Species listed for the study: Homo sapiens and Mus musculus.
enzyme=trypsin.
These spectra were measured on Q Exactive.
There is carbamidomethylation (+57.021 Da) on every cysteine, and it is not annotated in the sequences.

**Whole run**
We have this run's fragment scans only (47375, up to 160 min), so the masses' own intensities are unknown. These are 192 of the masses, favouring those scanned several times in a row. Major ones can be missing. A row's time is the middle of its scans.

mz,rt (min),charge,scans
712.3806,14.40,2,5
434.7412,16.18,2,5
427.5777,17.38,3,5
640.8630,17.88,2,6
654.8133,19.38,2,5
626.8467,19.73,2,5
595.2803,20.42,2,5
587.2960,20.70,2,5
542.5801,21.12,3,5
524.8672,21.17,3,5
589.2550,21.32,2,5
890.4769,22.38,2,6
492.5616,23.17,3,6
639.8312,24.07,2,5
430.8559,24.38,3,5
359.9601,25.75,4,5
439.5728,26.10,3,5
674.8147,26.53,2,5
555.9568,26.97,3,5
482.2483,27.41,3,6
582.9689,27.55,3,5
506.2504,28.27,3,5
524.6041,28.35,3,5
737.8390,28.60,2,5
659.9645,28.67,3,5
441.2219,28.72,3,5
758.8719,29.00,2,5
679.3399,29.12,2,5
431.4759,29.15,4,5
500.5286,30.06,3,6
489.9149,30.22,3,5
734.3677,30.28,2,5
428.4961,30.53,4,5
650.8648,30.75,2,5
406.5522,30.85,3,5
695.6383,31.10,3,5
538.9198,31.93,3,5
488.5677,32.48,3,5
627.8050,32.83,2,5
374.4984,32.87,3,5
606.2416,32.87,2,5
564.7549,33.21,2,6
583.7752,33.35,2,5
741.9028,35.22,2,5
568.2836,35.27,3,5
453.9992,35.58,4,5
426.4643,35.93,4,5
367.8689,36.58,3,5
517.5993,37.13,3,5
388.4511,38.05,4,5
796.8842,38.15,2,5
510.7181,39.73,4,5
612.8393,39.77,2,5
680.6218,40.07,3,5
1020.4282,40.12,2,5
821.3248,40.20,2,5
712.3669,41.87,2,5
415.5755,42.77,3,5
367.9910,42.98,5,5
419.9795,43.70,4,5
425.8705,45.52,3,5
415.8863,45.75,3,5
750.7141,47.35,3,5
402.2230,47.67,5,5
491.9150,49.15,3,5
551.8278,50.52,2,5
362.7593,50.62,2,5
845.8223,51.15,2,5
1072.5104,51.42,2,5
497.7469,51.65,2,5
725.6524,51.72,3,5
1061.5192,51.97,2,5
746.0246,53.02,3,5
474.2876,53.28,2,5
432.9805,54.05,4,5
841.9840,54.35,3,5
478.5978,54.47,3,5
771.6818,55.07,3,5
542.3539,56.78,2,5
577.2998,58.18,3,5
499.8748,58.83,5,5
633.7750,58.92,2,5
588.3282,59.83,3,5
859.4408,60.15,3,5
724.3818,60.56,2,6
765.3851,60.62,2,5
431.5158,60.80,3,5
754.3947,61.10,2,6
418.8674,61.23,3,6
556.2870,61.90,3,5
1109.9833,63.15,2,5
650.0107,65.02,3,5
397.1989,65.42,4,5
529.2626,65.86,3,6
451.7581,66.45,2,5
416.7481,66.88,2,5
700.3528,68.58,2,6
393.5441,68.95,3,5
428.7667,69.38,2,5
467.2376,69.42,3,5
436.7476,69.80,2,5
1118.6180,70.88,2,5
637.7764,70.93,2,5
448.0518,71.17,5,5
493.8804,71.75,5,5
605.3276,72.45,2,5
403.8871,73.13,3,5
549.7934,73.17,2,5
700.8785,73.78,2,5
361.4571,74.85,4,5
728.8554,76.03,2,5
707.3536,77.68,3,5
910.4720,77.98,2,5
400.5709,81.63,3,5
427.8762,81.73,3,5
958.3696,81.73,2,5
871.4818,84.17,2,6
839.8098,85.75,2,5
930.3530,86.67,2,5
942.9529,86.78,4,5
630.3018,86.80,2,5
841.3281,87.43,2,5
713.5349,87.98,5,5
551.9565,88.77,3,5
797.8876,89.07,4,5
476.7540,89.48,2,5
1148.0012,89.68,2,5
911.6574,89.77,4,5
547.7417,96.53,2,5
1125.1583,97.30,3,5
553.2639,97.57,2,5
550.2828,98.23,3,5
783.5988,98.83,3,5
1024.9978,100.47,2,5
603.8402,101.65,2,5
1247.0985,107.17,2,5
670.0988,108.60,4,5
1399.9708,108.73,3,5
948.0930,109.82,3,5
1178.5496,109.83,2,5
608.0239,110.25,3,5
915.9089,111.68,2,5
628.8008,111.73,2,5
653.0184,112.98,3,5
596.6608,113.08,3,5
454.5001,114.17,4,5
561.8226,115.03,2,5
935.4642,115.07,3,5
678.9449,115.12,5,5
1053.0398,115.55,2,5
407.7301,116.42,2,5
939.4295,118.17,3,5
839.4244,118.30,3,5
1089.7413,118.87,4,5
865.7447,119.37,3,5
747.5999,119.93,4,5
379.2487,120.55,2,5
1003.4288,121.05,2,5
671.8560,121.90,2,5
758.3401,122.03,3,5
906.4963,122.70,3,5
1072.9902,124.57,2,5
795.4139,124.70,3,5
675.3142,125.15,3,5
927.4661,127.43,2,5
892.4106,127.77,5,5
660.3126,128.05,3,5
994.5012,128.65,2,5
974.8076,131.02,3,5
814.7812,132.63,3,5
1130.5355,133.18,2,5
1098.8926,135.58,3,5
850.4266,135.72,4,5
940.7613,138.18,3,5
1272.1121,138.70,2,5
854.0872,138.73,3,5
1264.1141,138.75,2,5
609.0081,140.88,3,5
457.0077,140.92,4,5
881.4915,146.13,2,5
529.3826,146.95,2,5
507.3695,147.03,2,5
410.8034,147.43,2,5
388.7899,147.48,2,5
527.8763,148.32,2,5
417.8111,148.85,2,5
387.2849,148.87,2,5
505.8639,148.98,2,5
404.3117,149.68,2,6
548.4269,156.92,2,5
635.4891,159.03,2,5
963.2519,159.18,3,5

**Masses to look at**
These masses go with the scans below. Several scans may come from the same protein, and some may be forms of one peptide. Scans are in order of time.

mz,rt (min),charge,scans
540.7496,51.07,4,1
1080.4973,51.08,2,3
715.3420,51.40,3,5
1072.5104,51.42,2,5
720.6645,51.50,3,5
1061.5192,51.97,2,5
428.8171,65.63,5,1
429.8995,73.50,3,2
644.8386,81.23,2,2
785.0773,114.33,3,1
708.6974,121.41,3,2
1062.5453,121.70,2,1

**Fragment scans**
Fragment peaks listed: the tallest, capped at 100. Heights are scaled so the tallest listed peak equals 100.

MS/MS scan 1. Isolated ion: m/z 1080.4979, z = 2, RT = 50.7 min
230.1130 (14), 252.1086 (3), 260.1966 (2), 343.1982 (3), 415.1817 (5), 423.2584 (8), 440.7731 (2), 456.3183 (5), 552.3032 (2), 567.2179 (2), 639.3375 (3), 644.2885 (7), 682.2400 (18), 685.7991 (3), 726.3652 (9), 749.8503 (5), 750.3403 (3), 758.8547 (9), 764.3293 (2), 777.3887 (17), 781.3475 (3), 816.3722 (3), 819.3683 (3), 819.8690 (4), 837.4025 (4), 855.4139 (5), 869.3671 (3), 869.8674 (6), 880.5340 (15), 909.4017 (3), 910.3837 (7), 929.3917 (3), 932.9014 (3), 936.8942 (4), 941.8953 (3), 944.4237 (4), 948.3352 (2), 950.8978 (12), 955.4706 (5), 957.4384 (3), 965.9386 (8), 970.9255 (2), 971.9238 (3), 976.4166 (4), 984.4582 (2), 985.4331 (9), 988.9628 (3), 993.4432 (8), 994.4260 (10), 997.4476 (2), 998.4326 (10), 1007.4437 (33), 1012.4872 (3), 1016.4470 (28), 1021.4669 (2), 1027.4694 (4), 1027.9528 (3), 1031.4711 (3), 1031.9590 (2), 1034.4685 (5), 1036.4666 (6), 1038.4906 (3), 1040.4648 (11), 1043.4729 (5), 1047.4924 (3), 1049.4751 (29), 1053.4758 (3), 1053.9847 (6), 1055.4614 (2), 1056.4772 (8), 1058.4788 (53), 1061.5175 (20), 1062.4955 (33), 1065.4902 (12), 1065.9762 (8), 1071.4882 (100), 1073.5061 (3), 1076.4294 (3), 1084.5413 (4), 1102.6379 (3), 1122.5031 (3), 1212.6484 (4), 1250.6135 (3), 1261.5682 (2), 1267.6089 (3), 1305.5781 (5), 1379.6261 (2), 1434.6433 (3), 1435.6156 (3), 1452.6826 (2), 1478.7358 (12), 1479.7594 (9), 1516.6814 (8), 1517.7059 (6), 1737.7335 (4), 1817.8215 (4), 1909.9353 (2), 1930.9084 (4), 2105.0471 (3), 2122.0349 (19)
Call: TQLGEDHEKTKESSEYLK with a potassium ion in place of a proton (+37.956 Da) (unlocalised)
Conf.: 0.90
From: Clustered mitochondria protein homolog (Cluh, Q5SW19, Mus musculus)
Interpreted peaks: 1071.4882 = precursor-H2O++ | 1007.4437 = b17++ | 230.1130 = b2 | 950.8978 = b16++ | 998.4326 = b17-H2O++ | 726.3652 = y6 | 758.8547 = y12++ | 1516.6814 = y12 | 423.2584 = y3 | 965.9386 = y16++ | 644.2885 = b6 | 910.3837 = b8 | 869.8674 = b15++ isotope | 415.1817 = int(LGED) | 749.8503 = y12-H2O++ | 1930.9084 = y16 | 1817.8215 = y15 | 1737.7335 = b15 | 343.1982 = b3 | 1122.5031 = y9 | 1434.6433 = b12 | 909.4017 = y15++ | 1250.6135 = y10 | 1038.4906 = b9 | 1267.6089 = b11 | 869.3671 = b15++ | 750.3403 = y12-NH3++ | 941.8953 = b16-H2O++ | 957.4384 = y16-NH3++ | 781.3475 = b7 | 639.3375 = y5 | 816.3722 = y13++ | 1379.6261 = y11 | 1021.4669 = y8 | 552.3032 = y4 | 764.3293 = b7-NH3 | 260.1966 = y2

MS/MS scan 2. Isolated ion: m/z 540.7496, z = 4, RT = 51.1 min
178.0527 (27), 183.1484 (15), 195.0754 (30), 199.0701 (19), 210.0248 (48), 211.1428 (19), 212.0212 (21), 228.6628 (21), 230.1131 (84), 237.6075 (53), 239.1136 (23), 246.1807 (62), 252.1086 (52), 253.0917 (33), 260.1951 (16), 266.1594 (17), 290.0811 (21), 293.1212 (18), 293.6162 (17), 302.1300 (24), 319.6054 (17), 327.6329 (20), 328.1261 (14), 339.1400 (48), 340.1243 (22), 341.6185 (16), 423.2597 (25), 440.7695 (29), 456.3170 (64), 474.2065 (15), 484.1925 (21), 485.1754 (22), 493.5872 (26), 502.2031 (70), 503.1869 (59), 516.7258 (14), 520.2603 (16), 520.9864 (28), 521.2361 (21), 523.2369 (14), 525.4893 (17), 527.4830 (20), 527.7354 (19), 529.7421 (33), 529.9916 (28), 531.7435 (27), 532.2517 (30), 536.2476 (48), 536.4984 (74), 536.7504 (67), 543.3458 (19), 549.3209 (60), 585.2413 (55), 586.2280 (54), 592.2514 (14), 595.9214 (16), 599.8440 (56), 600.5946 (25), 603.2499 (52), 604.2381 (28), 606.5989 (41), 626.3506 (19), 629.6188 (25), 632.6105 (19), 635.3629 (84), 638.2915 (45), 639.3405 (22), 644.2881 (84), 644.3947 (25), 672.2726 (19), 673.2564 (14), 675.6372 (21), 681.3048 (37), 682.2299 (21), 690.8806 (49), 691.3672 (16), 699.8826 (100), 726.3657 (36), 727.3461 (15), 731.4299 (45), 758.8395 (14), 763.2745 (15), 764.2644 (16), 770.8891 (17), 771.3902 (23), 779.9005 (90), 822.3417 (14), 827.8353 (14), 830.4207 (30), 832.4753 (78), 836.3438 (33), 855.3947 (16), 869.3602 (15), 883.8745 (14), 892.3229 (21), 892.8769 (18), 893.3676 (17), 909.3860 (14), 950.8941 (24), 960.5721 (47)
Call: TQLGEDHEKTKESSEYLK + a calcium ion in place of two protons (+37.947 Da) (site open)
Conf.: 0.40
From: Clustered mitochondria protein homolog (Cluh, Q5SW19, Mus musculus), if the peptide is right
Interpreted peaks: 230.1131 = b2 | 644.2881 = y16+++ | 536.4984 = precursor-NH3++++ | 536.7504 = precursor-NH3++++ isotope | 536.2476 = precursor-H2O++++ | 606.5989 = y15+++ | 726.3657 = y6 | 493.5872 = y12+++ | 423.2597 = y3 | 950.8941 = b16++ | 639.3405 = y5 | 682.2299 = b6 | 260.1951 = y2 | 855.3947 = y7 | 869.3602 = b15++ | 909.3860 = y15++

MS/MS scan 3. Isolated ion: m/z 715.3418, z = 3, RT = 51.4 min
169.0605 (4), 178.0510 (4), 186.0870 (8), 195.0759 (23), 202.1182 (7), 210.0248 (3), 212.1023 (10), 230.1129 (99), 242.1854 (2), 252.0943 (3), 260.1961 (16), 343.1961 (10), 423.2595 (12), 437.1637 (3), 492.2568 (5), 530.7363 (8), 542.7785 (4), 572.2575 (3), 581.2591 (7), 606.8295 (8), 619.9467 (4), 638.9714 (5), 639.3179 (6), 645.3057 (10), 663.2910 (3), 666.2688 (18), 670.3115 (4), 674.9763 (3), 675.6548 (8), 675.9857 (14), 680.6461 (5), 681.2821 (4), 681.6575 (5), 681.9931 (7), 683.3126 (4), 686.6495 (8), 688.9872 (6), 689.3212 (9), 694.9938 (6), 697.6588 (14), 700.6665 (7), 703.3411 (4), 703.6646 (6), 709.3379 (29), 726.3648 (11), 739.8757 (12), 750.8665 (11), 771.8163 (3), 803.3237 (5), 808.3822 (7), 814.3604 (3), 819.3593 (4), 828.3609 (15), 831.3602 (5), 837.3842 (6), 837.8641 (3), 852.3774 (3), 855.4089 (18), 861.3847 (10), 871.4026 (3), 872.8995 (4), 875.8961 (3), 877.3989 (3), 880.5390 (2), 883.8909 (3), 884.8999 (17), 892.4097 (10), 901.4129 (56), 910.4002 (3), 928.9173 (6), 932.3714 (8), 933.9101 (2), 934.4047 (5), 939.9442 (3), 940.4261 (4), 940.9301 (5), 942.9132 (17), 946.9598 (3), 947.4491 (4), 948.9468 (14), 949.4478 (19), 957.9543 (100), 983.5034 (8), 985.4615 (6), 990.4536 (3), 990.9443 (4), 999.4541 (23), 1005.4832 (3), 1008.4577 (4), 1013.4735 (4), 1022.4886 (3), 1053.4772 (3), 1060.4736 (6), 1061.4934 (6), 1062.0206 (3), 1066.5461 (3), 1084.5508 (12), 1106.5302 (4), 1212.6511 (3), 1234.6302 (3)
Compared with scan 1, this peptide measures about 15.98 Da lighter. The peaks in common include scan 1's b2, b3, y2, y3 and y6. Moved by the same mass, divided by the ion's charge: that scan's b15++ to 861.3847, b16++ to 942.9132, b17++ to 999.4541, y13++ to 808.3822, y15++ to 901.4129.
Call: TQLGEDHEKTKESSEYLK, carrying a sodium ion in place of a proton (+21.982 Da) at an undetermined site
Conf.: 0.90
From: Clustered mitochondria protein homolog (Cluh, Q5SW19, Mus musculus)
Interpreted peaks: 957.9543 = y16++ | 230.1129 = b2 | 901.4129 = y15++ | 709.3379 = precursor-H2O+++ | 999.4541 = b17++ | 949.4478 = y16-NH3++ | 855.4089 = y7 | 666.2688 = b6 | 942.9132 = b16++ | 260.1961 = y2 | 948.9468 = y16-H2O++ | 1084.5508 = y9 | 739.8757 = y12++ | 423.2595 = y3 | 726.3648 = y6 | 861.3847 = b15++ | 892.4097 = y15-H2O++ | 343.1961 = b3 | 645.3057 = b11++ | 212.1023 = b2-H2O | 530.7363 = b9++ | 983.5034 = y8 | 932.3714 = b8 | 606.8295 = y10++ | 681.9931 = y17+++ isotope | 202.1182 = a2 | 581.2591 = b10++ | 808.3822 = y13++ | 1060.4736 = b9 | 681.6575 = y17+++ | 803.3237 = b7 | 638.9714 = y16+++ | 934.4047 = b16-NH3++ | 492.2568 = y8++ | 990.9443 = b17-NH3++ | 872.8995 = y14++ | 1013.4735 = y17-NH3++ | 542.7785 = y9++ | 1066.5461 = y9-H2O | 990.4536 = b17-H2O++ | 572.2575 = b10-H2O++ | 1212.6511 = y10 | 852.3774 = b15-H2O++ | 437.1637 = int(LGED(na)) | 242.1854 = y2-H2O | 933.9101 = b16-H2O++

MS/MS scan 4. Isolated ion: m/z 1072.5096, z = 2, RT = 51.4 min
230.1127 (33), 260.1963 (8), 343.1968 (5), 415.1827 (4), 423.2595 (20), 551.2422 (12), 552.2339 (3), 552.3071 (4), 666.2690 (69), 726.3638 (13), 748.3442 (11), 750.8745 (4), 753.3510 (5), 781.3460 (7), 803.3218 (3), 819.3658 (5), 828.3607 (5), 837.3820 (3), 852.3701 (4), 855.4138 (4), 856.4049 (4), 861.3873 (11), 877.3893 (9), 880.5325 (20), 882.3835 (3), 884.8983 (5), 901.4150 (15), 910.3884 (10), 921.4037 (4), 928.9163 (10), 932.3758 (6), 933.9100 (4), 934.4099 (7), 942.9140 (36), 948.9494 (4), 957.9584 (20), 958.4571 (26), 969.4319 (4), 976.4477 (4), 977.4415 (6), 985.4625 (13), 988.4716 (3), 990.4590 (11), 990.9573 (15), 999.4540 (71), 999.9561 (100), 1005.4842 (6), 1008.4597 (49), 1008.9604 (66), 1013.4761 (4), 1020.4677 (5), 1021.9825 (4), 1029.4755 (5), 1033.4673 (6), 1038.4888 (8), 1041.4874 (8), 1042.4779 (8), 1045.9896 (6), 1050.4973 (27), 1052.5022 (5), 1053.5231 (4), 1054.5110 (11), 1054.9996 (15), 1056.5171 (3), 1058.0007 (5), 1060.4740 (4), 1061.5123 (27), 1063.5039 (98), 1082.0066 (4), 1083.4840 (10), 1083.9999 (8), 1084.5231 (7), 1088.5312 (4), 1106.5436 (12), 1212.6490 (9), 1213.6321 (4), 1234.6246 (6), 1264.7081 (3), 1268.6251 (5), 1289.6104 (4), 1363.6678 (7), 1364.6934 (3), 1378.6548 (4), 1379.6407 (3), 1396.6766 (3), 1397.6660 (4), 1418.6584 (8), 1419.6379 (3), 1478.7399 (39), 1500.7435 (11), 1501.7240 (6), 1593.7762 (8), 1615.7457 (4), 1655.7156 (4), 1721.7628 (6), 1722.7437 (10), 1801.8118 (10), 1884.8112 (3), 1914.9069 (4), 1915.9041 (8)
The same neutral mass as scan 3, in a different charge state and at about the same time. A modification may sit on another residue here, which would move the fragments between the two sites. Shared peaks include that scan's b15++, b16++, b17++, y2, y3, y6, y15++ and y16++.
Call: TQLGEDHEKTKESSEYLK with a sodium ion in place of a proton (+21.982 Da); the site is not settled
Conf.: 0.90
From: Clustered mitochondria protein homolog (Cluh, Q5SW19, Mus musculus)
Interpreted peaks: 999.9561 = b17++ isotope | 1063.5039 = precursor-H2O++ | 999.4540 = b17++ | 942.9140 = b16++ | 230.1127 = b2 | 958.4571 = y16++ isotope | 957.9584 = y16++ | 423.2595 = y3 | 990.9573 = b17-NH3++ | 901.4150 = y15++ | 726.3638 = y6 | 1106.5436 = y9 | 861.3873 = b15++ | 990.4590 = b17-H2O++ | 1500.7435 = y12 | 910.3884 = b8 | 1801.8118 = y15 | 877.3893 = y7 | 1038.4888 = b9 | 1418.6584 = b12 | 1915.9041 = y16 isotope | 260.1963 = y2 | 781.3460 = b7 | 934.4099 = b16-NH3++ | 1363.6678 = y11 | 1234.6246 = y10 | 1721.7628 = b15 | 1005.4842 = y8 | 343.1968 = b3 | 1020.4677 = b9-H2O | 753.3510 = b13++ | 750.8745 = y12++ | 415.1827 = int(LGED) | 1021.9825 = y17++ | 1615.7457 = y13 | 1914.9069 = y16 | 1088.5312 = y9-H2O | 1013.4761 = y17-NH3++ | 933.9100 = b16-H2O++ | 948.9494 = y16-H2O++ | 552.3071 = y4 | 852.3701 = b15-H2O++ | 988.4716 = y8-NH3 | 1884.8112 = b16

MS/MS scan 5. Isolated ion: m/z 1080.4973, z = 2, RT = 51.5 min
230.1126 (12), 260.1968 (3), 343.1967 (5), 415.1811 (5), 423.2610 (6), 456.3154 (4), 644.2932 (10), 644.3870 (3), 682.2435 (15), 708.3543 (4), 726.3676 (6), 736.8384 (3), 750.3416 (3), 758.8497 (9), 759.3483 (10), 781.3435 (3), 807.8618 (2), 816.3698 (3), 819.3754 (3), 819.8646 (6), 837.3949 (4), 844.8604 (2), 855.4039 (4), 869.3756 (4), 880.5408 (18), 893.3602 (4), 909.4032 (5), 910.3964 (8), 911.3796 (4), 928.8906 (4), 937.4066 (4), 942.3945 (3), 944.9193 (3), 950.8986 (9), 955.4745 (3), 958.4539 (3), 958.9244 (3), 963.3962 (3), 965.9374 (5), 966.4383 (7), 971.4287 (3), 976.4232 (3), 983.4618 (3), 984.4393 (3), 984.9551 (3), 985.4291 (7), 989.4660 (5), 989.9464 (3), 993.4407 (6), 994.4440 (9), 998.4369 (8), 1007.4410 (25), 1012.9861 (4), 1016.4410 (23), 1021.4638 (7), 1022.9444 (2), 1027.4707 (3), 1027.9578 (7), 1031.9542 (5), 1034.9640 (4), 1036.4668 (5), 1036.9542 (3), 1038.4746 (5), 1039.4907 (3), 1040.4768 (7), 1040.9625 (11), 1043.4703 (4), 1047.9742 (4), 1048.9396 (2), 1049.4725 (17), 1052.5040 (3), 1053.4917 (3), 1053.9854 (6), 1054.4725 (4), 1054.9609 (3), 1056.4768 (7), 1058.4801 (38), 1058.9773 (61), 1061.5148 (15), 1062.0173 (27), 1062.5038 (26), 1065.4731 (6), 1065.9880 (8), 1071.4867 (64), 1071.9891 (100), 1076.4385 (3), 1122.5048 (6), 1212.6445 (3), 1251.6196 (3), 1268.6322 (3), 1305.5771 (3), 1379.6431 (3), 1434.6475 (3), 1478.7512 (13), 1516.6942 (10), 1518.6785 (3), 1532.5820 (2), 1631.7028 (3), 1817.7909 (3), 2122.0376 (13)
The same neutral mass and time as scan 1, whose y9, y11, y12, y12++, y13++, y15, y15++ and y16++ recur. So it is probably the same peptide, though this scan can't settle it alone.
Call: unknown

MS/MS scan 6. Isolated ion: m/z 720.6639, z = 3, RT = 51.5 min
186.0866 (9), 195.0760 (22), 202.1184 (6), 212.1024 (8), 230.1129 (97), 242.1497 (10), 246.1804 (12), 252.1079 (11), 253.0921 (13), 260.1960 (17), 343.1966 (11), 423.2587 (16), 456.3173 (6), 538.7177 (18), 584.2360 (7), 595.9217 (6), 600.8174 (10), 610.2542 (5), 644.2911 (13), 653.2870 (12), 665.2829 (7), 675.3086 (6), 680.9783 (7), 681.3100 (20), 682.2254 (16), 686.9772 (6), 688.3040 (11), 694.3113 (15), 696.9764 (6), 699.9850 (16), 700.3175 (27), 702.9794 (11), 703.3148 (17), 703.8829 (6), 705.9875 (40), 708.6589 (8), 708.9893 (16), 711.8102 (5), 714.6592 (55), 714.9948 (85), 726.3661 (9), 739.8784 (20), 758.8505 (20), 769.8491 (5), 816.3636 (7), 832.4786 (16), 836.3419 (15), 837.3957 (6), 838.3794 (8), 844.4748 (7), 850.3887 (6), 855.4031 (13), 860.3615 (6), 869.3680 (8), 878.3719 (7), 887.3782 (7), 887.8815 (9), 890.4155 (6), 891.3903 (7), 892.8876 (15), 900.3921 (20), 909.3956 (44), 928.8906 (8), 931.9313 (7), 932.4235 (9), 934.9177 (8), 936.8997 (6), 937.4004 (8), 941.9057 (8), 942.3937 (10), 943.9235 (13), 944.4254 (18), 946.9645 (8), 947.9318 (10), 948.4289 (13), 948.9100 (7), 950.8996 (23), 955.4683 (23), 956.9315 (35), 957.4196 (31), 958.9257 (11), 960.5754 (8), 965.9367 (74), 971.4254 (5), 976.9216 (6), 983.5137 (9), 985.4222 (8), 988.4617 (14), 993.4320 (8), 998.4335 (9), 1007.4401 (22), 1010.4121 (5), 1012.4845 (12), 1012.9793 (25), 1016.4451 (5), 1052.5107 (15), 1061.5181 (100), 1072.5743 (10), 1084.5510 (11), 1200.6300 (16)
The same neutral mass as scan 1, at another charge. A modification may sit on another residue here, which would move the fragments between the two sites. Recurring here: scan 1's b16++, b17++, y2, y3, y6, y13++, y15++ and y16++.
Call: TQLGEDHEKTKESSEYLK with a calcium ion in place of two protons (+37.947 Da); the site is not settled
Conf.: 0.90
From: Clustered mitochondria protein homolog (Cluh, Q5SW19, Mus musculus)
Interpreted peaks: 230.1129 = b2 | 714.9948 = precursor-NH3+++ | 965.9367 = y16++ | 714.6592 = precursor-H2O+++ | 909.3956 = y15++ | 956.9315 = y16-H2O++ | 957.4196 = y16-NH3++ | 950.8996 = b16++ | 1007.4401 = b17++ | 739.8784 = y12++ | 900.3921 = y15-H2O++ | 538.7177 = b9++ | 260.1960 = y2 | 423.2587 = y3 | 644.2911 = b11-H2O++ | 855.4031 = y7 | 653.2870 = b11++ | 1084.5510 = y9 | 343.1966 = b3 | 242.1497 = int(QL) | 726.3661 = y6 | 983.5137 = y8 | 998.4335 = b17-H2O++ | 869.3680 = b15++ | 212.1024 = b2-H2O | 838.3794 = y7-NH3 | 816.3636 = y13++ | 202.1184 = a2 | 837.3957 = y7-H2O | 686.9772 = y17+++ | 860.3615 = b15-H2O++

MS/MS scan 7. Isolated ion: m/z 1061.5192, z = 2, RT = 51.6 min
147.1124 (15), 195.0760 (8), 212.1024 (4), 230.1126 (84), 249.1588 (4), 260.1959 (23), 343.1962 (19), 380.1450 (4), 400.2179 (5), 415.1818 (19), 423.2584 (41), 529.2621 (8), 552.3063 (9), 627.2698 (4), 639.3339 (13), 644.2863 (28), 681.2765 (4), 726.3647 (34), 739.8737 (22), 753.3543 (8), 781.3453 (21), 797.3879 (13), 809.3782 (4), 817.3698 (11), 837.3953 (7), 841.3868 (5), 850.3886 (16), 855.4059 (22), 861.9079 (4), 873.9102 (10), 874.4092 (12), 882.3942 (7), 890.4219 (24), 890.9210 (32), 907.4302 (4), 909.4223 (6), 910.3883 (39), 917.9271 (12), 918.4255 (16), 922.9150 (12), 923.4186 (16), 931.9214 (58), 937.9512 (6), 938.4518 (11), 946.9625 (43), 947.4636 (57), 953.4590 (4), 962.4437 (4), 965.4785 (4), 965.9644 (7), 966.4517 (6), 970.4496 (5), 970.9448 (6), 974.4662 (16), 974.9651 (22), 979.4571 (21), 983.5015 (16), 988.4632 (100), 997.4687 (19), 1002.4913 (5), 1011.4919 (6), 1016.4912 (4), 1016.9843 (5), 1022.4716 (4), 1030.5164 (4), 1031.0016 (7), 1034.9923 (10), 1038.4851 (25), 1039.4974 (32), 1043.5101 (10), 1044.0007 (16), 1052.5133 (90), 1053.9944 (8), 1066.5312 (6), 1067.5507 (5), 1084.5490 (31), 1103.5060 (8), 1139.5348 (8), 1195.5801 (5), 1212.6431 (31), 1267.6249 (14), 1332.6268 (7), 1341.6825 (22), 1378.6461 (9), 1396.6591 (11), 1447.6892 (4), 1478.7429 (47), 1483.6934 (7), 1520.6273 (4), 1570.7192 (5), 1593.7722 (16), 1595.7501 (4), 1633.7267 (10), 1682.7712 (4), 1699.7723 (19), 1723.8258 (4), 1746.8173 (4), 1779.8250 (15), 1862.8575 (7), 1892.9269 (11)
Relative to scan 3, this peptide measures about 21.98 Da lighter. Shared peaks include that scan's y2, y3, y6, y7, y8, y9, y10 and y12++. Shifted by that mass, divided by the ion's charge: scan 3's b6 to 644.2863, b7 to 781.3453, b8 to 910.3883, b9 to 1038.4851, b15++ to 850.3886.
Call: TQLGEDHEKTKESSEYLK
Conf.: 0.99
From: Clustered mitochondria protein homolog (Cluh, Q5SW19, Mus musculus)
Interpreted peaks: 988.4632 = b17++ | 1052.5133 = precursor-H2O++ | 230.1126 = b2 | 931.9214 = b16++ | 947.4636 = y16++ isotope | 1478.7429 = y12 | 946.9625 = y16++ | 423.2584 = y3 | 910.3883 = b8 | 726.3647 = y6 | 1039.4974 = b9 isotope | 890.9210 = y15++ isotope | 1212.6431 = y10 | 1084.5490 = y9 | 644.2863 = b6 | 1038.4851 = b9 | 890.4219 = y15++ | 260.1959 = y2 | 855.4059 = y7 | 739.8737 = y12++ | 1341.6825 = y11 | 979.4571 = b17-H2O++ | 781.3453 = b7 | 1699.7723 = b15 | 343.1962 = b3 | 415.1818 = int(LGED) | 850.3886 = b15++ | 1593.7722 = y13 | 983.5015 = y8 | 923.4186 = b16-H2O++ isotope | 147.1124 = y1 | 1779.8250 = y15 | 1267.6249 = b11 | 639.3339 = y5 | 797.3879 = y13++ | 922.9150 = b16-H2O++ | 1892.9269 = y16 | 938.4518 = y16-NH3++ | 1396.6591 = b12 | 552.3063 = y4 | 1378.6461 = b12-H2O | 753.3543 = a7 | 1139.5348 = b10 | 529.2621 = b5 | 837.3953 = y7-H2O | 882.3942 = a8 | 1483.6934 = b13 | 937.9512 = y16-H2O++ | 1066.5312 = y9-H2O | 841.3868 = b15-H2O++ | 400.2179 = b4 | 1570.7192 = b14 | 861.9079 = y14++ | 212.1024 = b2-H2O | 380.1450 = int(SEY)

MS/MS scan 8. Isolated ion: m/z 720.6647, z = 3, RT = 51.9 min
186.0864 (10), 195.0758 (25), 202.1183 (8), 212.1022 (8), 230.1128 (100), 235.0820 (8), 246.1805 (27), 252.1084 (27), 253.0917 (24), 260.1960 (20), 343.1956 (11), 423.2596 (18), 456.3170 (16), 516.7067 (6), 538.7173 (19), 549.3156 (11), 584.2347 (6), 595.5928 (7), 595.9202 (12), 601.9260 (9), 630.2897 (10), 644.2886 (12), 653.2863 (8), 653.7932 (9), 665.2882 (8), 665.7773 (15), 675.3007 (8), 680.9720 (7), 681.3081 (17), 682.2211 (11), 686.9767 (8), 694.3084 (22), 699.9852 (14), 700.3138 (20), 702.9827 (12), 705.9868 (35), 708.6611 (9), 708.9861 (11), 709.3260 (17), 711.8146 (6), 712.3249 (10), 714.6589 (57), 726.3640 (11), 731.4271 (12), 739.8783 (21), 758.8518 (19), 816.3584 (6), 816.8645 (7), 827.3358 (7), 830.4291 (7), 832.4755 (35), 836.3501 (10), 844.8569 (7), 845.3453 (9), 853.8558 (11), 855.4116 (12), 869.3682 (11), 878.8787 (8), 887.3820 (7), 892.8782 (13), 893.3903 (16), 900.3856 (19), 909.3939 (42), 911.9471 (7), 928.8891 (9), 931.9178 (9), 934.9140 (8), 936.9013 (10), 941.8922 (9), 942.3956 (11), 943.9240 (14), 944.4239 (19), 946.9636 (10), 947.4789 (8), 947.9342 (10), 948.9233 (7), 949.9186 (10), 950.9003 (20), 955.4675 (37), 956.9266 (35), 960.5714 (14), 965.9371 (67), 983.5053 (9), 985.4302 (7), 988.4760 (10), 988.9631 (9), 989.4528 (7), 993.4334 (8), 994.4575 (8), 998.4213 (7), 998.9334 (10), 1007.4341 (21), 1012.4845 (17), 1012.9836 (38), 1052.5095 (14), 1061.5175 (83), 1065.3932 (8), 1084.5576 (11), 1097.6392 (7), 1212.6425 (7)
The same precursor as scan 6 and at about the same time. Shared peaks include scan 6's y7, y8, y9, y12++, y13++, y15++, y16++ and y17+++.
Call: TQLGEDHEKTKESSEYLK + a calcium ion in place of two protons (+37.947 Da) (site open)
Conf.: 0.90
From: Clustered mitochondria protein homolog (Cluh, Q5SW19, Mus musculus)
Interpreted peaks: 230.1128 = b2 | 965.9371 = y16++ | 714.6589 = precursor-H2O+++ | 909.3939 = y15++ | 956.9266 = y16-H2O++ | 1007.4341 = b17++ | 739.8783 = y12++ | 950.9003 = b16++ | 260.1960 = y2 | 538.7173 = b9++ | 900.3856 = y15-H2O++ | 423.2596 = y3 | 855.4116 = y7 | 644.2886 = b11-H2O++ | 1084.5576 = y9 | 343.1956 = b3 | 869.3682 = b15++ | 942.3956 = b16-H2O++ isotope | 726.3640 = y6 | 998.9334 = b17-NH3++ | 983.5053 = y8 | 653.7932 = b11++ isotope | 941.8922 = b16-H2O++ | 653.2863 = b11++ | 686.9767 = y17+++ | 212.1022 = b2-H2O | 202.1183 = a2 | 998.4213 = b17-H2O++ | 816.8645 = y13++ isotope | 1212.6425 = y10 | 816.3584 = y13++

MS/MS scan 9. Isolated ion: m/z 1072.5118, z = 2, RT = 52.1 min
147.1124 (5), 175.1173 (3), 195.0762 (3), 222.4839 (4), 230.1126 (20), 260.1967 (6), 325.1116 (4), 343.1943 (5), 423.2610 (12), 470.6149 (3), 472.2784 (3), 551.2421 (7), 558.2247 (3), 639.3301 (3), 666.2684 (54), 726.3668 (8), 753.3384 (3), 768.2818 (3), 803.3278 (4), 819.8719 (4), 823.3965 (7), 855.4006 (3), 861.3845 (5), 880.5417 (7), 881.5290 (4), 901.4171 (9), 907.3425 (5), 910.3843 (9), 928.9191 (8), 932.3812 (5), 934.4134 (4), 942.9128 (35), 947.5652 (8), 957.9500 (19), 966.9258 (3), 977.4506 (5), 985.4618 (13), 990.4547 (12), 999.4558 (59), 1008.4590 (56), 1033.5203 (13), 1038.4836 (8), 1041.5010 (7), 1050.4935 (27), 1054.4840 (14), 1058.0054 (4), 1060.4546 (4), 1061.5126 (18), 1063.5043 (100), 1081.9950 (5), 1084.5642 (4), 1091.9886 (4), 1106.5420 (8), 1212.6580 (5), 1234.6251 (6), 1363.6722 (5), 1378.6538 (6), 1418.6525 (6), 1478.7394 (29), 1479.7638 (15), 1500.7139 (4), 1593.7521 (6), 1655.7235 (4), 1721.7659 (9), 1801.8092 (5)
The same precursor as scan 4. A modification may sit on another residue here, which would move the fragments between the two sites. The peaks in common include scan 4's b16++, b17++, y2, y3, y6, y15, y15++ and y16++.
Call: TQLGEDHEKTKESSEYLK, carrying a sodium ion in place of a proton (+21.982 Da) at an undetermined site
Conf.: 0.90
From: Clustered mitochondria protein homolog (Cluh, Q5SW19, Mus musculus)
Interpreted peaks: 1063.5043 = precursor-H2O++ | 999.4558 = b17++ | 666.2684 = b6 | 942.9128 = b16++ | 1478.7394 = y12 | 230.1126 = b2 | 957.9500 = y16++ | 423.2610 = y3 | 990.4547 = b17-H2O++ | 1721.7659 = b15 | 901.4171 = y15++ | 726.3668 = y6 | 551.2421 = b5 | 1593.7521 = y13 | 260.1967 = y2 | 1418.6525 = b12 | 1801.8092 = y15 | 861.3845 = b15++ | 932.3812 = b8 | 1212.6580 = y10 | 147.1124 = y1 | 343.1943 = b3 | 803.3278 = b7 | 1060.4546 = b9 | 1084.5642 = y9 | 934.4134 = b16-NH3++ | 855.4006 = y7 | 639.3301 = y5 | 753.3384 = b13++

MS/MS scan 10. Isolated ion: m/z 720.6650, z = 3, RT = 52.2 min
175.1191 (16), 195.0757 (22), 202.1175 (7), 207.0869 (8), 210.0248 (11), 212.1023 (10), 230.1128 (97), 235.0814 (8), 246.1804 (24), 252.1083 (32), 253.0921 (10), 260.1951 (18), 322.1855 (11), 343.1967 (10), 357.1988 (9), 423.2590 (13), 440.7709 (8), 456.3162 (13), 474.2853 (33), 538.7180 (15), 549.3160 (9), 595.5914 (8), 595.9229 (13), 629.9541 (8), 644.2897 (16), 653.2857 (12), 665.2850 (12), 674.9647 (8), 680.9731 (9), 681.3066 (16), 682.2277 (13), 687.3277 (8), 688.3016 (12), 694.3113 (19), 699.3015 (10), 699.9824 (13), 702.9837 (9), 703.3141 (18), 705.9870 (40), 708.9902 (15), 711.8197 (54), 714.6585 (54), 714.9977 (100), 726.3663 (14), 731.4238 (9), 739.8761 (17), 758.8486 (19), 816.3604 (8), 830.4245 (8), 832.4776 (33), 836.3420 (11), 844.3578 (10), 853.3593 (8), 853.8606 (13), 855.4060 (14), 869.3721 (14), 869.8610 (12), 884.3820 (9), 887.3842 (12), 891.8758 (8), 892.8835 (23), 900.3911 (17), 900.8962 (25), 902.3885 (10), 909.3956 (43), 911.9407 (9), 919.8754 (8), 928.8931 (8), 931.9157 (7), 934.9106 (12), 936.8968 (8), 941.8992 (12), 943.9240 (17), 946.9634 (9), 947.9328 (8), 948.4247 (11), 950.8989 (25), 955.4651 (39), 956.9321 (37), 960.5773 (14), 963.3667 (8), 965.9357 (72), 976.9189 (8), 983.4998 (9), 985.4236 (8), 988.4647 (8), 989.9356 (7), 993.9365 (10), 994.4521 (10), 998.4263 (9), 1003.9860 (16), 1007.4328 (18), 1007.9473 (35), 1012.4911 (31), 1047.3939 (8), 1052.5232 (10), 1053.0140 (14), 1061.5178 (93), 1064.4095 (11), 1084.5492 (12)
The same precursor as scan 8 and at about the same time. A modification may sit on another residue here, which would move the fragments between the two sites. The peaks in common include scan 8's y3, y6, y7, y8, y9, y13++, y15++ and y16++.
Call: TQLGEDHEKTKESSEYLK, carrying a calcium ion in place of two protons (+37.947 Da) at an undetermined site
Conf.: 0.90
From: Clustered mitochondria protein homolog (Cluh, Q5SW19, Mus musculus)
Interpreted peaks: 714.9977 = precursor-H2O+++ isotope | 230.1128 = b2 | 965.9357 = y16++ | 714.6585 = precursor-H2O+++ | 909.3956 = y15++ | 956.9321 = y16-H2O++ | 900.8962 = y15-H2O++ isotope | 950.8989 = b16++ | 758.8486 = y12++ | 1007.4328 = b17++ | 260.1951 = y2 | 900.3911 = y15-H2O++ | 644.2897 = b6 | 681.3066 = y11-H2O++ | 538.7180 = b9++ | 855.4060 = y7 | 726.3663 = y6 | 869.3721 = b15++ | 423.2590 = y3 | 1084.5492 = y9 | 653.2857 = b11++ | 941.8992 = b16-H2O++ | 212.1023 = b2-H2O | 343.1967 = b3 | 998.4263 = b17-H2O++ | 983.4998 = y8 | 816.3604 = y13++ | 202.1175 = a2

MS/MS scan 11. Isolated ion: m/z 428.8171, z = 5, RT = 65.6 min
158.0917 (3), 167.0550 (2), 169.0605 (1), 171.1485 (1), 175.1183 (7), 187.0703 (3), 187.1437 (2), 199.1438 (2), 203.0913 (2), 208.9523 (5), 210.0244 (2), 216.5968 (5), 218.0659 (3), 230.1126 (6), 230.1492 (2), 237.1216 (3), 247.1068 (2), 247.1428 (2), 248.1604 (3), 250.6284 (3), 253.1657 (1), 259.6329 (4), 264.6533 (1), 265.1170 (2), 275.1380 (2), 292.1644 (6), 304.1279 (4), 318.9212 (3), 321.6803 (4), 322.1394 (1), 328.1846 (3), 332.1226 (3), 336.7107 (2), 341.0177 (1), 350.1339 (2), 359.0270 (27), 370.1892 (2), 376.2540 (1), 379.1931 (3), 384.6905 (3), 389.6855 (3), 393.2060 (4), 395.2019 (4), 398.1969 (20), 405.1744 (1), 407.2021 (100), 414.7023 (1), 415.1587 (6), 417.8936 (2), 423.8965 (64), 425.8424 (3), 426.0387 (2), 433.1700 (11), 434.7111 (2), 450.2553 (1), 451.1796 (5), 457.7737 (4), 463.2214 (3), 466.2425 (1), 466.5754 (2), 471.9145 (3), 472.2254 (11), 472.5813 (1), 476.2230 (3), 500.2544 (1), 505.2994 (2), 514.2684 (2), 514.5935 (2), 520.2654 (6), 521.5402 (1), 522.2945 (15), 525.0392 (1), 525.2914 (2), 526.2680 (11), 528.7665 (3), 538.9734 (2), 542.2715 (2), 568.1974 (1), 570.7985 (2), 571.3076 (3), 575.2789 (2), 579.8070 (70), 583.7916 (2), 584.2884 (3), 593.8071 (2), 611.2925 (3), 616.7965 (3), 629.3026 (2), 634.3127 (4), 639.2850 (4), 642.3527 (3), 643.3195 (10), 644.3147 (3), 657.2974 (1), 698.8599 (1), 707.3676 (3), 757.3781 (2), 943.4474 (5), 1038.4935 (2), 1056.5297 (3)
Call: EGYTIYKTQLGEDHEKTK
Conf.: 0.99
From: Clustered mitochondria protein homolog (Cluh, Q5SW19, Mus musculus)
Interpreted peaks: 526.2680 = y13+++ | 472.2254 = y8++ | 433.1700 = b4-H2O | 643.3195 = y11++ | 451.1796 = b4 | 943.4474 = y8 | 634.3127 = y11-H2O++ | 321.6803 = y5++ | 395.2019 = int(HEK) | 1056.5297 = y9 | 332.1226 = b3-H2O | 584.2884 = y10-NH3++ | 471.9145 = y12+++ | 187.0703 = b2 | 463.2214 = y8-H2O++ | 642.3527 = y5 | 379.1931 = y6++ | 707.3676 = y12++ | 528.7665 = y9++ | 248.1604 = y2 | 505.2994 = y4 | 350.1339 = b3 | 370.1892 = y6-H2O++ | 230.1492 = y2-H2O | 434.7111 = y7-H2O++ | 583.7916 = y10-H2O++ | 757.3781 = y6 | 169.0605 = b2-H2O | 376.2540 = y3 | 322.1394 = a3 | 698.8599 = y12-NH3++

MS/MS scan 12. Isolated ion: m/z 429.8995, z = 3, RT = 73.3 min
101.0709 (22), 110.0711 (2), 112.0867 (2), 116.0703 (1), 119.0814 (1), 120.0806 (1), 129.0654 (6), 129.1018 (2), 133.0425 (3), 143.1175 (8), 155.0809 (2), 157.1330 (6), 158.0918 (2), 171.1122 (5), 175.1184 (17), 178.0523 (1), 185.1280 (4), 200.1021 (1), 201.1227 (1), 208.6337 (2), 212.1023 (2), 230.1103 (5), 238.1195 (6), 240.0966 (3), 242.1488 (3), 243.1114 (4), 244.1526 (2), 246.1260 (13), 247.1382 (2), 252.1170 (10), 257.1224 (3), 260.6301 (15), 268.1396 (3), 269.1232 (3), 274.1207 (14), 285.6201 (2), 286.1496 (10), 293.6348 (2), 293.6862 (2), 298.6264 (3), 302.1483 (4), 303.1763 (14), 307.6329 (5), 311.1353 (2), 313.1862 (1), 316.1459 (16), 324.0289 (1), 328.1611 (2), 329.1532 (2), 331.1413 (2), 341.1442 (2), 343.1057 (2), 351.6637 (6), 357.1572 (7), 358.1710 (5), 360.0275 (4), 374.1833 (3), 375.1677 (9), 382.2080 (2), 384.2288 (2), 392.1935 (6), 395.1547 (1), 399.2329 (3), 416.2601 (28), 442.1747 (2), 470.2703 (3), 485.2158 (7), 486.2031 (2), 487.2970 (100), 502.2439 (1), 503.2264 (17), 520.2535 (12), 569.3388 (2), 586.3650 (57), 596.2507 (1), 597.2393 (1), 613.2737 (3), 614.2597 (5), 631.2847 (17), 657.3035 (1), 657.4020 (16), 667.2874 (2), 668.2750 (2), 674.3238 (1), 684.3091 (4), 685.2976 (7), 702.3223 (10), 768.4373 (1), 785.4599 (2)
Call: CLTQQAVALQR
Conf.: 0.99
From: Clustered mitochondria protein homolog (Cluh, Q5SW19, Mus musculus)
Interpreted peaks: 487.2970 = y4 | 586.3650 = y5 | 416.2601 = y3 | 101.0709 = immonium Q | 175.1184 = y1 | 503.2264 = b4 | 631.2847 = b5 | 657.4020 = y6 | 303.1763 = y2 | 274.1207 = b2 | 246.1260 = a2 | 702.3223 = b6 | 286.1496 = y2-NH3 | 375.1677 = b3 | 143.1175 = int(AV-CO) | 357.1572 = b3-H2O | 485.2158 = b4-H2O | 685.2976 = b6-NH3 | 157.1330 = int(AL-CO) | 358.1710 = int(TQQ) | 171.1122 = int(AV) | 614.2597 = b5-NH3 | 684.3091 = b6-H2O | 185.1280 = int(AL) | 613.2737 = b5-H2O | 470.2703 = y4-NH3 | 399.2329 = y3-NH3 | 242.1488 = int(LQ) | 257.1224 = int(QQ) | 133.0425 = a1 | 486.2031 = b4-NH3 | 208.6337 = y3++ | 785.4599 = y7 | 158.0918 = y1-NH3 | 244.1526 = y4++ | 328.1611 = int(QQA) | 569.3388 = y5-NH3 | 112.0867 = immonium R-NH3 | 293.6862 = y5++ | 200.1021 = int(QA) | 313.1862 = int(ALQ) | 768.4373 = y7-NH3 | 674.3238 = a6

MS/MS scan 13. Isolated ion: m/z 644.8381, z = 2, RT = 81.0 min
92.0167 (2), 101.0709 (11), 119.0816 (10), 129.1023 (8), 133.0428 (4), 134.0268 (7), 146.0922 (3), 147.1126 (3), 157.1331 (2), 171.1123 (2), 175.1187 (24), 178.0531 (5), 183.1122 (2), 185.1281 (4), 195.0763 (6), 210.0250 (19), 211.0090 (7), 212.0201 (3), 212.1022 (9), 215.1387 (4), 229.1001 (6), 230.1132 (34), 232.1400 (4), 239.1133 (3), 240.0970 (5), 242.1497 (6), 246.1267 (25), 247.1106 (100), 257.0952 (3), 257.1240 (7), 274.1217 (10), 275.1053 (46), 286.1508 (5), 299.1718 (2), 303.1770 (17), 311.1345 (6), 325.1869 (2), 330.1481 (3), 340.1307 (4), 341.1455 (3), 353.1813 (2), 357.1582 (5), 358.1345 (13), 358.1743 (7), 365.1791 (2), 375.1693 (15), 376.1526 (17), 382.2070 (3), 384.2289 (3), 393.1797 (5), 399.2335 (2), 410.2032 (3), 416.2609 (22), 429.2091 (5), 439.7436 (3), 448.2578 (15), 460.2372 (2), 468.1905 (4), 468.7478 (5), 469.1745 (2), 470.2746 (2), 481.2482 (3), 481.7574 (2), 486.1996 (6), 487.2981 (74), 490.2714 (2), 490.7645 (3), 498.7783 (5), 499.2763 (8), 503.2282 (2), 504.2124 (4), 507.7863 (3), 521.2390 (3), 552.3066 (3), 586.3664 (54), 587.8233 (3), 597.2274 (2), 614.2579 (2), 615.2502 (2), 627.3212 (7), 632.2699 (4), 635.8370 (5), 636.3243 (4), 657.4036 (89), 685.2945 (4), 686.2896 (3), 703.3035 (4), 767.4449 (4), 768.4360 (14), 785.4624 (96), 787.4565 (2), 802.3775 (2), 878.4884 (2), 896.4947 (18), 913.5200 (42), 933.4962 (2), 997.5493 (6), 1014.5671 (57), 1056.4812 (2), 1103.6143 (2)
Call: unidentified

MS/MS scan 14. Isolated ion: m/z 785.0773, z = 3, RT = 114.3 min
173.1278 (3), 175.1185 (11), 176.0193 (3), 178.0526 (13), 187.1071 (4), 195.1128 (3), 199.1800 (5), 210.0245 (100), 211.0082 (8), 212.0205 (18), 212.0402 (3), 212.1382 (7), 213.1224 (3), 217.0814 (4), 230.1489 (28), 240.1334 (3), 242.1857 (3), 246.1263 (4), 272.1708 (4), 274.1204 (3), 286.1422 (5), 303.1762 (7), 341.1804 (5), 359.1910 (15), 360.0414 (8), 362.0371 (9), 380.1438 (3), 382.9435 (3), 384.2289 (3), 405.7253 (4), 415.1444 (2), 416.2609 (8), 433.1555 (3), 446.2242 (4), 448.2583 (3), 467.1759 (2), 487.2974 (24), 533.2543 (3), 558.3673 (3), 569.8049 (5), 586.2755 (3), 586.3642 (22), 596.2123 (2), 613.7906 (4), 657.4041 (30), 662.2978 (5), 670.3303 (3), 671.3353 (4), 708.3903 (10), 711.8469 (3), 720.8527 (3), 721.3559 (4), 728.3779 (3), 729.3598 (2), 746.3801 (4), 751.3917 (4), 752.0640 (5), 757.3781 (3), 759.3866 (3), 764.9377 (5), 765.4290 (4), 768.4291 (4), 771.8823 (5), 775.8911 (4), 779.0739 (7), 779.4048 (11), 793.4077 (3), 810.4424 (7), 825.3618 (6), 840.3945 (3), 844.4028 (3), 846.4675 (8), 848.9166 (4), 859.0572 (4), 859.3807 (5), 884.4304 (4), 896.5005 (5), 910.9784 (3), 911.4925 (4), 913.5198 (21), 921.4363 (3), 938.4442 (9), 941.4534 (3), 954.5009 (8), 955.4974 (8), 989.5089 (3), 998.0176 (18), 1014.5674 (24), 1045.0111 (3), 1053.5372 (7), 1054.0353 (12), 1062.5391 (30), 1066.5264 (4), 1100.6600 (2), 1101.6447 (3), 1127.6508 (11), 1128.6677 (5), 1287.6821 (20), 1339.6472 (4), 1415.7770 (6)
Compared with scan 12, this peptide measures about 1065.53 Da heavier. Shared peaks include that scan's y1, y2, y3, y4, y5 and y6. Shifted by that mass: scan 12's b2 to 1339.6472 (b11 here).
Call: TKESSEYLKCLTQQAVALQR
Conf.: 0.99
From: Clustered mitochondria protein homolog (Cluh, Q5SW19, Mus musculus)
Interpreted peaks: 1062.5391 = y18++ | 657.4041 = y6 | 230.1489 = b2 | 1014.5674 = y9 | 487.2974 = y4 | 586.3642 = y5 | 913.5198 = y8 | 1287.6821 = y11 | 998.0176 = y17++ | 359.1910 = b3 | 1054.0353 = y18-NH3++ | 175.1185 = y1 | 779.4048 = precursor-NH3+++ | 1127.6508 = y10 | 708.3903 = y12++ | 938.4442 = b8 | 416.2609 = y3 | 846.4675 = y14++ | 954.5009 = y16++ | 303.1762 = y2 | 212.1382 = b2-H2O | 1053.5372 = y18-H2O++ | 779.0739 = precursor-H2O+++ | 825.3618 = b7 | 1415.7770 = y12 | 662.2978 = b6 | 896.5005 = y8-NH3 | 764.9377 = y13++ | 341.1804 = b3-H2O | 613.7906 = b10++ | 884.4304 = b15++ | 768.4291 = y7-NH3 | 1339.6472 = b11 | 751.3917 = y19+++ | 446.2242 = b4 | 246.1263 = int(CL-CO) | 721.3559 = b12++ isotope | 848.9166 = b14++ | 217.0814 = int(ES) | 213.1224 = b2-NH3 | 380.1438 = int(SEY) | 910.9784 = y15++ | 433.1555 = int(ESSE) | 720.8527 = b12++ | 274.1204 = int(CL) | 670.3303 = b11++ | 989.5089 = y17-NH3++ | 533.2543 = b5 | 840.3945 = b14-NH3++ | 711.8469 = b12-H2O++ | 242.1857 = int(LK) | 467.1759 = int(SSEY)

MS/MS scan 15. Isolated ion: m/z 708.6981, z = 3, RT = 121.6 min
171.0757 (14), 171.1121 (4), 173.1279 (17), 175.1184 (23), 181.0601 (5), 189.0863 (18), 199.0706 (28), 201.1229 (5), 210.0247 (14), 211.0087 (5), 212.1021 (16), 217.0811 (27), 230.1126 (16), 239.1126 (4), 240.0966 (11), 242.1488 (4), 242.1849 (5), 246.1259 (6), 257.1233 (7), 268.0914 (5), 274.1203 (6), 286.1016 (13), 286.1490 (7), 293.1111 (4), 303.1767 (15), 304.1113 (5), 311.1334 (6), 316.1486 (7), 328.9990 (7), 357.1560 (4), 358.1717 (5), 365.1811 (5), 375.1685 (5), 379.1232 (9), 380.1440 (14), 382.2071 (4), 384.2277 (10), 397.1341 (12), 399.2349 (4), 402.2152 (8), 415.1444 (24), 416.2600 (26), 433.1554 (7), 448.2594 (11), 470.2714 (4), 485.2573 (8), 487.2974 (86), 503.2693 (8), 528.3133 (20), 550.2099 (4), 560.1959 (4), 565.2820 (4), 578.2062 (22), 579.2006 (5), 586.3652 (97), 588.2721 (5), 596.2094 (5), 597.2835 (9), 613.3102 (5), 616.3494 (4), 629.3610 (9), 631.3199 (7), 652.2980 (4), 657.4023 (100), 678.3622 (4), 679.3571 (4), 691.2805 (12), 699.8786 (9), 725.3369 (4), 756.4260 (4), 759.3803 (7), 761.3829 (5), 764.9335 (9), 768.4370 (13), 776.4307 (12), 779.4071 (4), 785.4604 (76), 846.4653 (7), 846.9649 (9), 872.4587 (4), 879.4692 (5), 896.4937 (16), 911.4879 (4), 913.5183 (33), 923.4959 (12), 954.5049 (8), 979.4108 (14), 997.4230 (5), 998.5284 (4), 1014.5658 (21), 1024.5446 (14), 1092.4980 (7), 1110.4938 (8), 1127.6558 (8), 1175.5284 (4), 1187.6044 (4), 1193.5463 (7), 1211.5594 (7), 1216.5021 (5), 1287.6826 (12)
Relative to scan 14, the neutral mass is about 229.14 Da lighter. Shared peaks include that scan's y6, y8, y9, y10, y11, y13++, y14++ and y16++. Moved by the same mass: scan 14's b4 to 217.0811 (b2 here), b5 to 304.1113 (b3 here), b6 to 433.1554 (b4 here).
Call: ESSEYLKCLTQQAVALQR
Conf.: 0.99
From: Clustered mitochondria protein homolog (Cluh, Q5SW19, Mus musculus)
Interpreted peaks: 657.4023 = y6 | 586.3652 = y5 | 487.2974 = y4 | 785.4604 = y7 | 913.5183 = y8 | 199.0706 = b2-H2O | 217.0811 = b2 | 416.2600 = y3 | 415.1444 = b4-H2O | 175.1184 = y1 | 578.2062 = b5-H2O | 1014.5658 = y9 | 189.0863 = a2 | 896.4937 = y8-NH3 | 212.1021 = int(TQ-H2O) | 230.1126 = int(TQ) | 303.1767 = y2 | 979.4108 = b8-H2O | 380.1440 = int(SEY) | 286.1016 = b3-H2O | 768.4370 = y7-NH3 | 1287.6826 = y11 | 764.9335 = y13++ | 846.9649 = y14++ isotope | 699.8786 = y12-NH3++ | 954.5049 = y16++ | 1127.6558 = y10 | 402.2152 = int(LKC) | 846.4653 = y14++ | 1193.5463 = b10-H2O | 1092.4980 = b9-H2O | 286.1490 = y2-NH3 | 1211.5594 = b10 | 257.1233 = int(QQ) | 433.1554 = b4 | 274.1203 = int(CL) | 246.1259 = int(CL-CO) | 242.1849 = int(LK) | 375.1685 = int(CLT) | 358.1717 = int(TQQ) | 997.4230 = b8 | 304.1113 = b3 | 171.1121 = int(AV) | 725.3369 = b12-H2O++ | 565.2820 = int(YLKC) | 357.1560 = int(CLT-H2O) | 293.1111 = int(EY) | 756.4260 = y13-NH3++ | 242.1488 = int(LQ) | 470.2714 = y4-NH3 | 399.2349 = y3-NH3

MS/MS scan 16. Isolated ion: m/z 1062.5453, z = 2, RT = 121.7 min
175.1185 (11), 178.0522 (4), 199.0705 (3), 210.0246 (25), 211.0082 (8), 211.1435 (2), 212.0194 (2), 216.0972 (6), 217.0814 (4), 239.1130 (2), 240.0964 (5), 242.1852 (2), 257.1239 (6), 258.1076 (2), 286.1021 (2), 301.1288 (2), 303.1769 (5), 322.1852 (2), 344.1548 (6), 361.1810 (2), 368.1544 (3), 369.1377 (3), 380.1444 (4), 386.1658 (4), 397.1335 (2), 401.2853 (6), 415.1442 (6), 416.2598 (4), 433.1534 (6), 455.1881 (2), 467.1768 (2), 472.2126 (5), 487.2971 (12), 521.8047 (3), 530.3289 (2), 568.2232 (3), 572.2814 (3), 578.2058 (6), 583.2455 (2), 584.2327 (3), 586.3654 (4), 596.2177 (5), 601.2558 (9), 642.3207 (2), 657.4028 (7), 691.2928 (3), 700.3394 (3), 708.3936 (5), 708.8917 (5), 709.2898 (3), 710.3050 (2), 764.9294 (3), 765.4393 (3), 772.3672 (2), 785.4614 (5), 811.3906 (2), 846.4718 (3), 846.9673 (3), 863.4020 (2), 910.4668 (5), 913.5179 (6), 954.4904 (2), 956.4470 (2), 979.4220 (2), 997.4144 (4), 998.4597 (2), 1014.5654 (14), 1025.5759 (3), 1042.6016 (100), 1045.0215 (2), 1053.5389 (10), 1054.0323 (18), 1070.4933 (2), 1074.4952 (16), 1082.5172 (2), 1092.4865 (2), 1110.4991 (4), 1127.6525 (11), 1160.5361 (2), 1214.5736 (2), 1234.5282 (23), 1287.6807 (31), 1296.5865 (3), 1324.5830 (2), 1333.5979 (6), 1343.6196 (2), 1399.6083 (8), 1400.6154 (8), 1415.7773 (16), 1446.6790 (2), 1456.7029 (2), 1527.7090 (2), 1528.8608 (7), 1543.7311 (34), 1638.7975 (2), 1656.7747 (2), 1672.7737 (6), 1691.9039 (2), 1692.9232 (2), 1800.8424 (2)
The same neutral mass as scan 15, at another charge and at about the same time. Shared peaks include that scan's y6, y7, y8, y9, y10, y11, y13++ and y14++.
Call: ESSEYLKCLTQQAVALQR
Conf.: 0.99
From: Clustered mitochondria protein homolog (Cluh, Q5SW19, Mus musculus)
Interpreted peaks: 1287.6807 = y11 | 1054.0323 = precursor-NH3++ | 1415.7773 = y12 | 1014.5654 = y9 | 487.2971 = y4 | 1127.6525 = y10 | 175.1185 = y1 | 1053.5389 = precursor-H2O++ | 1528.8608 = y13 | 657.4028 = y6 | 433.1534 = b4 | 578.2058 = b5-H2O | 913.5179 = y8 | 415.1442 = b4-H2O | 596.2177 = b5 | 708.8917 = y12++ isotope | 785.4614 = y7 | 708.3936 = y12++ | 303.1769 = y2 | 416.2598 = y3 | 380.1444 = int(SEY) | 586.3654 = y5 | 1110.4991 = b9 | 217.0814 = b2 | 568.2232 = a5 | 691.2928 = b6-H2O | 846.9673 = y14++ isotope | 846.4718 = y14++ | 764.9294 = y13++ | 199.0705 = b2-H2O | 286.1021 = b3-H2O | 467.1768 = int(SSEY) | 1691.9039 = y14 | 979.4220 = b8-H2O | 1082.5172 = a9
Likely also present: VKEIEAIESDSFVQQTFR (2+), giving 322.1852 = y2 | 1214.5736 = y10 | 1343.6196 = y11 | 1456.7029 = y12 | 1656.7747 = y14

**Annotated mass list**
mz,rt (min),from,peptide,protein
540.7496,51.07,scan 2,TQLGEDHEKTKESSEYLK with a calcium ion in place of two protons (+37.947 Da); the site is not settled (only a guess),"Cluh, if the peptide is right"
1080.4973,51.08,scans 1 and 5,"TQLGEDHEKTKESSEYLK and a potassium ion in place of a proton (+37.956 Da), position not fixed by the fragments",Cluh
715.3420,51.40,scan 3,"TQLGEDHEKTKESSEYLK and a sodium ion in place of a proton (+21.982 Da), position not fixed by the fragments",Cluh
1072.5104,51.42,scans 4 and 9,TQLGEDHEKTKESSEYLK with a sodium ion in place of a proton (+21.982 Da) (unlocalised),Cluh
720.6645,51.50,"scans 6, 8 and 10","TQLGEDHEKTKESSEYLK and a calcium ion in place of two protons (+37.947 Da), position not fixed by the fragments",Cluh
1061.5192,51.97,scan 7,TQLGEDHEKTKESSEYLK,Cluh
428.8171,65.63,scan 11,EGYTIYKTQLGEDHEKTK,Cluh
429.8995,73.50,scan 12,CLTQQAVALQR,Cluh
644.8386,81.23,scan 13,unassigned,-
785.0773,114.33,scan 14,TKESSEYLKCLTQQAVALQR,Cluh
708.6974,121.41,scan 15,ESSEYLKCLTQQAVALQR,Cluh
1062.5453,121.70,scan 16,ESSEYLKCLTQQAVALQR,Cluh

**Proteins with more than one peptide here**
- Scans 1, 3, 4, 6, 7, 8, 9, 10, 11, 12, 14, 15 and 16: 5 peptides of Clustered mitochondria protein homolog (Cluh, Q5SW19, Mus musculus). These scans cover residues 1173-1208 of its 1315 residues. Scan 2 may belong here too.